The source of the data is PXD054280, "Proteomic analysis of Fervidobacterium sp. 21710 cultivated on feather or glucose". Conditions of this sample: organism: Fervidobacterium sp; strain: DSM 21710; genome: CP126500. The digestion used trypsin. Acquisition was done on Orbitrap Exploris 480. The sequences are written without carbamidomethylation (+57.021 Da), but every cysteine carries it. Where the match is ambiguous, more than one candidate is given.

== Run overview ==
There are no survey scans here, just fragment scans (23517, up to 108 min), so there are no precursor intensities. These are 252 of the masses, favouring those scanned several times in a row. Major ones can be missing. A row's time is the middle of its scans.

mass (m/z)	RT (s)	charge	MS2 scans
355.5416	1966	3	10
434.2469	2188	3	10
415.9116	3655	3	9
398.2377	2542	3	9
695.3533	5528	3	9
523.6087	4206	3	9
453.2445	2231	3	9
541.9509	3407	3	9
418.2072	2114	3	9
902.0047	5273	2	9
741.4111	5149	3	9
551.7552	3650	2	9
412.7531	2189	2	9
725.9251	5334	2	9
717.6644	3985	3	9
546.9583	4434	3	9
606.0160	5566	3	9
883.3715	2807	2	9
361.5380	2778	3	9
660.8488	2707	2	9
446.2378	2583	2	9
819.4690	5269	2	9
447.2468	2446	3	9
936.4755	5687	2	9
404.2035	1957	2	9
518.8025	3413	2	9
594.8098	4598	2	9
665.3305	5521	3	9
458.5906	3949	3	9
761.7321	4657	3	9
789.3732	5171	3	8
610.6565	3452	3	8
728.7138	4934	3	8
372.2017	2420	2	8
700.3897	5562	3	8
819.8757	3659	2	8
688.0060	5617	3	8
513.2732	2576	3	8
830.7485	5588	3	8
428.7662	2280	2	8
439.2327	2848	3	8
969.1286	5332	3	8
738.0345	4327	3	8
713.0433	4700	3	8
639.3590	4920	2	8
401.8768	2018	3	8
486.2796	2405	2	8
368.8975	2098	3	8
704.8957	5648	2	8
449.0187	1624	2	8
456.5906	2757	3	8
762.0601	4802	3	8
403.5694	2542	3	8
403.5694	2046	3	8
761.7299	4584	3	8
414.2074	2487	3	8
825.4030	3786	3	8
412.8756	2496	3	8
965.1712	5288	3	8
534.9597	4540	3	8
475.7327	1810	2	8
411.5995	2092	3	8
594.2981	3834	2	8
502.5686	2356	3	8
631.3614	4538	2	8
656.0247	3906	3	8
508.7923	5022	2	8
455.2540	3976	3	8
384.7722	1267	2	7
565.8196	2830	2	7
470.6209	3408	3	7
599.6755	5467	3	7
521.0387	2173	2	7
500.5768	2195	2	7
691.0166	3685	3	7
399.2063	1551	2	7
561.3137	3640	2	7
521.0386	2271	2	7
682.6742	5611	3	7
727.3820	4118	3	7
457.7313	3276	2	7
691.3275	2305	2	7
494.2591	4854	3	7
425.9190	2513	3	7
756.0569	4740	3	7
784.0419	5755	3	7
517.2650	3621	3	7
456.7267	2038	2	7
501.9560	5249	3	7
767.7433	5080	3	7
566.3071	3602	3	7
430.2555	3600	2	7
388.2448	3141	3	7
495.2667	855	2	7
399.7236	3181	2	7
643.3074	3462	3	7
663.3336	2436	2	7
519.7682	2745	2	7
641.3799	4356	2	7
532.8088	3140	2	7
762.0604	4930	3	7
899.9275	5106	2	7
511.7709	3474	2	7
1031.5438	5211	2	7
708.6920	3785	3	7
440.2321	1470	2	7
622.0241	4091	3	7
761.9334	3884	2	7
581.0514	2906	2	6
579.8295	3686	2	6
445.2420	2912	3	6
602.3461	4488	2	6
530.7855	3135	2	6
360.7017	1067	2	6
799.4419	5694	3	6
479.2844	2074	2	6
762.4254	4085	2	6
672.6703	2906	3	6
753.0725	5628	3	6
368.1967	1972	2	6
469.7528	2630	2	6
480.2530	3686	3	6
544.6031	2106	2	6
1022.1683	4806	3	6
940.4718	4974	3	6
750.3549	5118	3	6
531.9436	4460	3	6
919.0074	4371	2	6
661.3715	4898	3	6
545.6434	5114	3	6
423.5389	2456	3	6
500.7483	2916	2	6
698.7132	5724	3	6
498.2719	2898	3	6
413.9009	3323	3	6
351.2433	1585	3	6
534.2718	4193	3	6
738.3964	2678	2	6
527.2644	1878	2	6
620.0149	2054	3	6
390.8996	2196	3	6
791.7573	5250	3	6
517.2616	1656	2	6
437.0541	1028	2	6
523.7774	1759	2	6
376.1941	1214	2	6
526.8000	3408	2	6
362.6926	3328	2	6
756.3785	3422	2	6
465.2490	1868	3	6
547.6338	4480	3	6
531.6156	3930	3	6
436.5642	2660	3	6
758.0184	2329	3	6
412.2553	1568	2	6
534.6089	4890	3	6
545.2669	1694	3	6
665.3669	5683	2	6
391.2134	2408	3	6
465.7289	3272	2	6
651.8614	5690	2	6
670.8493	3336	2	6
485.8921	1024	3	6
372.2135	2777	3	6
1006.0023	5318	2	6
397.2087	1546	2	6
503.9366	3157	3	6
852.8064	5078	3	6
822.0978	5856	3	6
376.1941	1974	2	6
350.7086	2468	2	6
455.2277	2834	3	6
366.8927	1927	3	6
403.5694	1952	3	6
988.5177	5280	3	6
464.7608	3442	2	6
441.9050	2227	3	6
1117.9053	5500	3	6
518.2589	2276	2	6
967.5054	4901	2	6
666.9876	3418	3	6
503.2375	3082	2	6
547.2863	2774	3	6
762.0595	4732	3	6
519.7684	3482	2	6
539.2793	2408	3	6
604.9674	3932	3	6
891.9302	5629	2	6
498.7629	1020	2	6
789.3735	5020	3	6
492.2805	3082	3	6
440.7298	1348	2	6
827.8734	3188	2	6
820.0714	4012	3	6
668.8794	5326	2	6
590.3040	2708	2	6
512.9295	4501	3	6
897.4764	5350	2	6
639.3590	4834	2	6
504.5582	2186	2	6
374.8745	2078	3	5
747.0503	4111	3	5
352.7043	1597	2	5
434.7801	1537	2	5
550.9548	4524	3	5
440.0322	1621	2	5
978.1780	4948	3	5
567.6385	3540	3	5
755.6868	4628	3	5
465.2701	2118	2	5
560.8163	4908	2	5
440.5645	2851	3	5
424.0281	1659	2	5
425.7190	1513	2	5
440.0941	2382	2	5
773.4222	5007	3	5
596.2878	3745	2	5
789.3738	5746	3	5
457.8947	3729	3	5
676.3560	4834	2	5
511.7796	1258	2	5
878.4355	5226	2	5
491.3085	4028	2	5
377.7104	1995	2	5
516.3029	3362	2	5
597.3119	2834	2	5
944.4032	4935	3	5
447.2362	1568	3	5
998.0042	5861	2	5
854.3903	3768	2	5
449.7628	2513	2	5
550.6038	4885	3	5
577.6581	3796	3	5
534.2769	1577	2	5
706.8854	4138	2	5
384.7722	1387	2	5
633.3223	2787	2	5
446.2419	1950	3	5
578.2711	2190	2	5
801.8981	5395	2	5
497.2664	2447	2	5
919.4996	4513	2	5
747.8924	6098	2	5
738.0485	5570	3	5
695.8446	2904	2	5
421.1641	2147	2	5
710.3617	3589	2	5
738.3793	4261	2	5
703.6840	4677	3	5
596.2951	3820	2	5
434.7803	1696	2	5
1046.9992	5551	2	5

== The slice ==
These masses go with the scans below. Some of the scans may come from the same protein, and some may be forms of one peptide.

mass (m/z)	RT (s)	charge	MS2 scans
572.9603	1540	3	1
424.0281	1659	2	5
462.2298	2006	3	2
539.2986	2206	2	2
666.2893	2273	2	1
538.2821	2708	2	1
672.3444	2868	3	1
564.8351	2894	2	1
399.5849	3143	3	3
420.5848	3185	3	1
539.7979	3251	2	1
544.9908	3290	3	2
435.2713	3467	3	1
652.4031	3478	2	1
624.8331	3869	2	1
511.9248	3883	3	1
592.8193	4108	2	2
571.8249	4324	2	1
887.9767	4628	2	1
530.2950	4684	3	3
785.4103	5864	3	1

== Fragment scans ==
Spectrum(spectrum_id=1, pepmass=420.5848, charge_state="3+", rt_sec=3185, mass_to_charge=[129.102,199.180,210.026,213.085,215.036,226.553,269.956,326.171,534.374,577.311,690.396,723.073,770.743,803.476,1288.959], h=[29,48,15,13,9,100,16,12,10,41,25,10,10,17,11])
Best match: LIETLIGNMKK
ID confidence: 90%
Lower-ranked matches: none close
Protein: Outer membrane protein beta-barrel domain-containing protein (ENU12_08985, A0A7V4CPE3, Fervidobacterium pennivorans)
Assignments: y1-18 (129.102) | a2 (199.180) | y5 (577.311) | y6 (690.396) | y7 (803.476)

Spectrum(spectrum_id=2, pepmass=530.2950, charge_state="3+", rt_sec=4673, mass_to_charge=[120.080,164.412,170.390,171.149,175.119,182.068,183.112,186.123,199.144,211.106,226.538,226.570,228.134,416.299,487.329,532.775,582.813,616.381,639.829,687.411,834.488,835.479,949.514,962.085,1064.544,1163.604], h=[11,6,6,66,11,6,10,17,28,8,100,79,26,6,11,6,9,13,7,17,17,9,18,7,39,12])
Best match: VVLNVDDFAEALKR
ID confidence: 99%
Lower-ranked matches: none close
Protein: Beta sliding clamp (dnaN, A0A7V4NEZ5, Fervidobacterium pennivorans)
Assignments: F immonium (120.080) | a2 (171.149) | y1 (175.119) | b2 (199.144) | internal LN (228.134) | y3 (416.299) | y4 (487.329) | y9^2+ (532.775) | y5 (616.381) | y6 (687.411) | y7 (834.488) | y8 (949.514) | y9 (1064.544) | y10 (1163.604)

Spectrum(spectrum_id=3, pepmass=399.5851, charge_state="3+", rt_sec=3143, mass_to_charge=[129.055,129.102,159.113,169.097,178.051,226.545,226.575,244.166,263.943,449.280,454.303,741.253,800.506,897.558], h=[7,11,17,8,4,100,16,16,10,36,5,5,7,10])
Best match: ISVPAFKPLPK
ID confidence: 90%
Lower-ranked matches: none close
Protein: a variant or close relative of Nucleoside kinase (ENT72_00535, A0A7C4VUS3, Fervidobacterium pennivorans)
Assignments: y1-18 (129.102) | y2 (244.166) | y8^2+ (449.280) | y4 (454.303) | y7 (800.506) | y8 (897.558)

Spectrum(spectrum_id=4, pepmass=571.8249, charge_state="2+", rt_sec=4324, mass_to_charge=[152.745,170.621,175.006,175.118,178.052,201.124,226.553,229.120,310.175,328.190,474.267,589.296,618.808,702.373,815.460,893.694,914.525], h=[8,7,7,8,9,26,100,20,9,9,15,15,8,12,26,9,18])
Best match: EVVLIDIADR
ID confidence: 99%
Lower-ranked matches: none close
Protein: NADH oxidase (JM64_03435, A0A172T2G1, Fervidobacterium pennivorans)
Assignments: y1 (175.118) | a2 (201.124) | b2 (229.120) | b3-18 (310.175) | b3 (328.190) | y4 (474.267) | y5 (589.296) | y6 (702.373) | y7 (815.460) | y8 (914.525)

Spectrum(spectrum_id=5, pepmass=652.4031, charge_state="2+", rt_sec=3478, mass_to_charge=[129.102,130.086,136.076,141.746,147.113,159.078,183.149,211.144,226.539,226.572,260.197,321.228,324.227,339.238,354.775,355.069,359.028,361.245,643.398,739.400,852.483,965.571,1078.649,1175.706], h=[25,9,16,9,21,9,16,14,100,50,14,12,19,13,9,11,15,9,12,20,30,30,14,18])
Best match: KPLIISSGFTLK
ID confidence: 99%
Lower-ranked matches: none close
Protein: a variant or close relative of Outer membrane protein beta-barrel domain-containing protein (ENU12_08985, A0A7V4CPE3, Fervidobacterium pennivorans)
Assignments: y1-18 (129.102) | y1-17 (130.086) | y1 (147.113) | internal PL-28 (183.149) | internal PL (211.144) | y2 (260.197) | b3-18 (321.228) | internal PLI (324.227) | b3 (339.238) | y3 (361.245) | p-18^2+ (643.398) | y7 (739.400) | y8 (852.483) | y9 (965.571) | y10 (1078.649) | y11 (1175.706)

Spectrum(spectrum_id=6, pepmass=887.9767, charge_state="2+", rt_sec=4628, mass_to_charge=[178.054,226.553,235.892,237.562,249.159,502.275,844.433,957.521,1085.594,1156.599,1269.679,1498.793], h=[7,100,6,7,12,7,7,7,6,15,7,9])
Best match: IYASALAQLNLDNVNR
ID confidence: 90%
Lower-ranked matches: none close
Protein: Nucleoside kinase (ENT72_00535, A0A7C4VUS3, Fervidobacterium pennivorans)
Assignments: a2 (249.159) | y4 (502.275) | y7 (844.433) | y8 (957.521) | y10 (1156.599) | y11 (1269.679) | y14 (1498.793)

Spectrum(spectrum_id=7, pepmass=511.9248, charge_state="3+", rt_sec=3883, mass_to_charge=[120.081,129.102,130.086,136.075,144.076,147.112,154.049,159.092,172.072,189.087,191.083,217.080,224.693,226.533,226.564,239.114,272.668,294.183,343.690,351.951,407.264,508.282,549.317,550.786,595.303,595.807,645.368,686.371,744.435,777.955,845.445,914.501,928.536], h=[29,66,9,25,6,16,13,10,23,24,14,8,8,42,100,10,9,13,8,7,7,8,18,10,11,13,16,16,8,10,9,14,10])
Best match: NGVYWEVHGGFLR
ID confidence: 90%
Lower-ranked matches: none close
Protein: Beta sliding clamp (dnaN, A0A7V4NEZ5, Fervidobacterium pennivorans)
Assignments: F immonium (120.081) | Y immonium (136.075) | a2 (144.076) | W immonium (159.092) | b2 (172.072) | y6^2+ (343.690) | y5 (549.317) | y9^2+ (550.786) | y6 (686.371) | y8 (914.501)

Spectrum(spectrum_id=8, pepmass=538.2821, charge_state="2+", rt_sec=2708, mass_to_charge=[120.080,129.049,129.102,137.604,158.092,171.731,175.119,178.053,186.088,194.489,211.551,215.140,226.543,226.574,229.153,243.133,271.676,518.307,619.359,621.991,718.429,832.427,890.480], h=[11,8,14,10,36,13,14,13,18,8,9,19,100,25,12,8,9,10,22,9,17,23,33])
Best match: NAGDVTMIVR
ID confidence: 99%
Lower-ranked matches: none close
Protein: Beta sliding clamp (dnaN, A0A7V4NEZ5, Fervidobacterium pennivorans)
Assignments: a2 (158.092) | y1 (175.119) | b2 (186.088) | y4 (518.307) | y5 (619.359) | y6 (718.429) | y8 (890.480)

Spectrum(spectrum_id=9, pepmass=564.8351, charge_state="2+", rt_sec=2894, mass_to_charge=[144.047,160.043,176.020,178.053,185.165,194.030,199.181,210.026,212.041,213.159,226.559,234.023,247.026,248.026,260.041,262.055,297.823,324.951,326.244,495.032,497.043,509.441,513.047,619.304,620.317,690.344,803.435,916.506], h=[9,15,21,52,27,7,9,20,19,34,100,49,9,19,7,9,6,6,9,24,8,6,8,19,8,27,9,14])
Best match: LVLIAGPSSSGK
ID confidence: 90%
Lower-ranked matches: none close
Protein: Nucleoside kinase (ENT72_00535, A0A7C4VUS3, Fervidobacterium pennivorans)
Assignments: a2 (185.165) | b2 (213.159) | b3 (326.244) | y7 (619.304) | y8 (690.344) | y9 (803.435) | y10 (916.506)

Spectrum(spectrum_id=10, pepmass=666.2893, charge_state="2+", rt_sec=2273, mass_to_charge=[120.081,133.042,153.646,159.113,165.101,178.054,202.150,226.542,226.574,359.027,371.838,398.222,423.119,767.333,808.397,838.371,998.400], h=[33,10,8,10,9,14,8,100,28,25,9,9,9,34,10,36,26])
Best match: VSFCASSESAMR
ID confidence: 90%
Lower-ranked matches: none close
Protein: Beta sliding clamp (dnaN, A0A7V4NEZ5, Fervidobacterium pennivorans)
Assignments: F immonium (120.081) | C(cam) immonium (133.042) | a2 (159.113) | y7 (767.333) | y8 (838.371) | y9 (998.400)

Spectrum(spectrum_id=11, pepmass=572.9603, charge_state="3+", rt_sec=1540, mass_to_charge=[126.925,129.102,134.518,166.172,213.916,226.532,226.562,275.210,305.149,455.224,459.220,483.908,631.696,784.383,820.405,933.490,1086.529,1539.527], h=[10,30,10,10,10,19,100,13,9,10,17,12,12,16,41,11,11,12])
Best match: DKNTPVELSEDDVKK
ID confidence: 90%
Lower-ranked matches: none close
Protein: Nucleoside kinase (ENT72_00535, A0A7C4VUS3, Fervidobacterium pennivorans)
Assignments: y1-18 (129.102) | y2 (275.210) | b4 (459.220) | b7 (784.383) | y7 (820.405) | y8 (933.490)

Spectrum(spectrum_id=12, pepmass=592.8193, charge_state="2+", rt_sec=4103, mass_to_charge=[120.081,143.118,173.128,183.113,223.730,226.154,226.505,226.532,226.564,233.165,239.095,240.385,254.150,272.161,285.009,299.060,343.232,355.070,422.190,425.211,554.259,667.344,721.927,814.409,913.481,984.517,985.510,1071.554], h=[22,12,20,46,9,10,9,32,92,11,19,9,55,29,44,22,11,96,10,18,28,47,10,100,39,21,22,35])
Best match: LSAVFLEYSR
ID confidence: 99%
Lower-ranked matches: none close
Protein: Nucleoside kinase (ENT72_00535, A0A7C4VUS3, Fervidobacterium pennivorans)
Assignments: F immonium (120.081) | a2 (173.128) | b2-18 (183.113) | b3-18 (254.150) | b3 (272.161) | y3 (425.211) | y4 (554.259) | y5 (667.344) | y6 (814.409) | y7 (913.481) | y8 (984.517) | y9 (1071.554)

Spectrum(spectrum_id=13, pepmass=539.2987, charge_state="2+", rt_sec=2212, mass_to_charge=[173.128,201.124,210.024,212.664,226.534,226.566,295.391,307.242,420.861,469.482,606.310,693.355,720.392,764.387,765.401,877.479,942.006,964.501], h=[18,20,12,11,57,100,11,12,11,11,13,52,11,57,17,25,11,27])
Best match: ISIASSSIGSR
ID confidence: 99%
Lower-ranked matches: none close
Protein: Beta sliding clamp (dnaN, A0A7V4NEZ5, Fervidobacterium pennivorans)
Assignments: a2 (173.128) | b2 (201.124) | y6 (606.310) | y7 (693.355) | y8 (764.387) | y9 (877.479) | y10 (964.501)

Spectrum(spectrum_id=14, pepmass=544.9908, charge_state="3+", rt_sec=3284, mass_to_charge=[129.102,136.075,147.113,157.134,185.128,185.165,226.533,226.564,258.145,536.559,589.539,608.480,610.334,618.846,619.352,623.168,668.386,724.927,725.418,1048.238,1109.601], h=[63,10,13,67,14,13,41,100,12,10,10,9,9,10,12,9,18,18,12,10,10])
Best match: unidentified

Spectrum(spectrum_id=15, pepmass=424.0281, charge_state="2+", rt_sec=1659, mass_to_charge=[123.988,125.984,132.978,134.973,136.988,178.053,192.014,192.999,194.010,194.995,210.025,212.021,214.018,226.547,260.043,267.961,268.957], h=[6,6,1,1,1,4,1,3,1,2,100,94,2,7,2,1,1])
Best match: unassigned

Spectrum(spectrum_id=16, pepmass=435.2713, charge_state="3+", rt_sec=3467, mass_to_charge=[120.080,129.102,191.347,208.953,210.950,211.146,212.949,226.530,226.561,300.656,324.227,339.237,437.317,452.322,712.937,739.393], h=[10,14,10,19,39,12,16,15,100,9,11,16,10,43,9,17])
Best match: KPLIISSGFTLK
ID confidence: 90%
Lower-ranked matches: none close
Protein: a variant or close relative of Outer membrane protein beta-barrel domain-containing protein (ENU12_08985, A0A7V4CPE3, Fervidobacterium pennivorans)
Assignments: F immonium (120.080) | y1-18 (129.102) | internal PLI (324.227) | b3 (339.237) | b4 (452.322) | y7 (739.393)

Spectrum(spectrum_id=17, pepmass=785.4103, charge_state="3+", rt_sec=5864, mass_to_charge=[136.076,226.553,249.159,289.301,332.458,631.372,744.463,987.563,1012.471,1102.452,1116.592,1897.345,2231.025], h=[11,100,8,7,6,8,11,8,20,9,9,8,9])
Best match: YLDKEFTDILENELTVNGIK
ID confidence: 90%
Lower-ranked matches: none close
Protein: NADH oxidase (JM64_03435, A0A172T2G1, Fervidobacterium pennivorans)
Assignments: Y immonium (136.076) | a2 (249.159) | y6 (631.372) | y7 (744.463) | y9 (987.563) | b8 (1012.471) | y10 (1116.592)

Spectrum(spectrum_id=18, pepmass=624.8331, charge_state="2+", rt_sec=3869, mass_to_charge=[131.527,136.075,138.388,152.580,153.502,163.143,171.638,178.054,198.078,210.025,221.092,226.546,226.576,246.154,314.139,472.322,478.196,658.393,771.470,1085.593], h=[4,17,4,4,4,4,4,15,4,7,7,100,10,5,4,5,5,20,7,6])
Best match: YGEQIGELIAR
ID confidence: 99%
Lower-ranked matches: none close
Protein: Orotate phosphoribosyltransferase (pyrE, A0A7C4VW57, Fervidobacterium pennivorans)
Assignments: Y immonium (136.075) | b2 (221.092) | y2 (246.154) | y4 (472.322) | b4 (478.196) | y6 (658.393) | y7 (771.470) | y10 (1085.593)

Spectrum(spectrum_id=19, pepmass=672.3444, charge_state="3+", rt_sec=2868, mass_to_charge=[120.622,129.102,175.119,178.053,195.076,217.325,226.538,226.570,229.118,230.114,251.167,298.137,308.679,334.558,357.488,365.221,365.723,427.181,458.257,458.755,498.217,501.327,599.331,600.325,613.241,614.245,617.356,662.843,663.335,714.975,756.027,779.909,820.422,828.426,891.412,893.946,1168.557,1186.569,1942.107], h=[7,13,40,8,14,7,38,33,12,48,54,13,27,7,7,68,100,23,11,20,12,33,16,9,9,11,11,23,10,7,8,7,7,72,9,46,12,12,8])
Best match: none found

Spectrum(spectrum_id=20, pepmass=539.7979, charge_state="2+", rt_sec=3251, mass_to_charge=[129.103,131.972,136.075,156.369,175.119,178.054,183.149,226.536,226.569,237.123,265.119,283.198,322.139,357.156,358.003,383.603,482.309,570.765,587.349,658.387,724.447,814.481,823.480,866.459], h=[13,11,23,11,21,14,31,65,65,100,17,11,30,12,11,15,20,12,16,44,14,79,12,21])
Best match: TYGVAGIIER
ID confidence: 99%
Lower-ranked matches: none close
Protein: Pyridine nucleotide-disulfide oxidoreductase (JM64_03795, A0A172T5C4, Fervidobacterium pennivorans)
Assignments: Y immonium (136.075) | y1 (175.119) | a2 (237.123) | b2 (265.119) | b3 (322.139) | y5 (587.349) | y6 (658.387) | y8 (814.481)

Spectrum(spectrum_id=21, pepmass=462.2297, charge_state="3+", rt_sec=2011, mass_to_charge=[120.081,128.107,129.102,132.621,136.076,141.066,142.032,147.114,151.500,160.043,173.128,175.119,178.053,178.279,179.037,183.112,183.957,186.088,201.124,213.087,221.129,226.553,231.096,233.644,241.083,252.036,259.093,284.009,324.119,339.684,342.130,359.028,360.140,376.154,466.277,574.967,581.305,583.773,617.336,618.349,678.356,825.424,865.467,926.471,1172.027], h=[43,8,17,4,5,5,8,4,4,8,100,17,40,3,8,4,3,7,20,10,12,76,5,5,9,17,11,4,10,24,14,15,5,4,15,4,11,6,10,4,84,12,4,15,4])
Best match: TVEETFPDYKR
ID confidence: 99%
Lower-ranked matches: none close
Protein: Beta sliding clamp (dnaN, A0A7V4NEZ5, Fervidobacterium pennivorans)
Assignments: F immonium (120.081) | Y immonium (136.076) | a2 (173.128) | y1 (175.119) | b2-18 (183.112) | b2 (201.124) | internal PD (213.087) | internal ET (231.096) | y3^2+ (233.644) | internal EE-18 (241.083) | internal EE (259.093) | y5^2+ (339.684) | internal EET-18 (342.130) | internal EET (360.140) | y3 (466.277) | y4 (581.305) | y9-18^2+ (583.773) | y5 (678.356) | y6 (825.424) | y7 (926.471)

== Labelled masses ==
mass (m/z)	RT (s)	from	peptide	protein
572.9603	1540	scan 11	DKNTPVELSEDDVKK	Nucleoside kinase (A0A7C4VUS3)
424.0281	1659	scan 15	unknown	-
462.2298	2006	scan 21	TVEETFPDYKR	dnaN
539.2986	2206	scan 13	ISIASSSIGSR	dnaN
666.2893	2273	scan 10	VSFCASSESAMR	dnaN
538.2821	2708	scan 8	NAGDVTMIVR	dnaN
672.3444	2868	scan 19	unknown	-
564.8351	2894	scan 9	LVLIAGPSSSGK	Nucleoside kinase (A0A7C4VUS3)
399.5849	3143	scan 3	ISVPAFKPLPK	a variant or close relative of Nucleoside kinase (A0A7C4VUS3)
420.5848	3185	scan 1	LIETLIGNMKK	Outer membrane protein beta-barrel domain-containing protein (A0A7V4CPE3)
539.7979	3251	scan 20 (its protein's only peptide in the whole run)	TYGVAGIIER	Pyridine nucleotide-disulfide oxidoreductase (A0A172T5C4) (rests on one peptide)
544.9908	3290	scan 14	unknown	-
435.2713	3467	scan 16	KPLIISSGFTLK	a variant or close relative of Outer membrane protein beta-barrel domain-containing protein (A0A7V4CPE3)
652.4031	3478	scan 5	KPLIISSGFTLK	a variant or close relative of Outer membrane protein beta-barrel domain-containing protein (A0A7V4CPE3)
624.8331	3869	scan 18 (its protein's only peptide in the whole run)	YGEQIGELIAR	pyrE (rests on one peptide)
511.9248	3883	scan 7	NGVYWEVHGGFLR	dnaN
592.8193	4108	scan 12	LSAVFLEYSR	Nucleoside kinase (A0A7C4VUS3)
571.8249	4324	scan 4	EVVLIDIADR	NADH oxidase (A0A172T2G1)
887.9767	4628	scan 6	IYASALAQLNLDNVNR	Nucleoside kinase (A0A7C4VUS3)
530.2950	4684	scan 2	VVLNVDDFAEALKR	dnaN
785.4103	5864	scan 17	YLDKEFTDILENELTVNGIK	NADH oxidase (A0A172T2G1)

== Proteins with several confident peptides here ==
- Scans 1, 5 and 16: 2 peptides of Outer membrane protein beta-barrel domain-containing protein (ENU12_08985, A0A7V4CPE3, Fervidobacterium pennivorans) or of its close relatives.
- Scans 2, 7, 8, 10, 13 and 21: 6 peptides of Beta sliding clamp (dnaN, A0A7V4NEZ5, Fervidobacterium pennivorans). These scans cover residues 15-25, 143-154, 157-169, 227-247 and 257-270 of its 367 residues.
- Scans 3, 6, 9, 11 and 12: 5 peptides of Nucleoside kinase (ENT72_00535, A0A7C4VUS3, Fervidobacterium pennivorans) or of its close relatives.
- Scans 4 and 17: 2 peptides of NADH oxidase (JM64_03435, A0A172T2G1, Fervidobacterium pennivorans). These scans cover residues 173-182 and 187-206 of its 457 residues.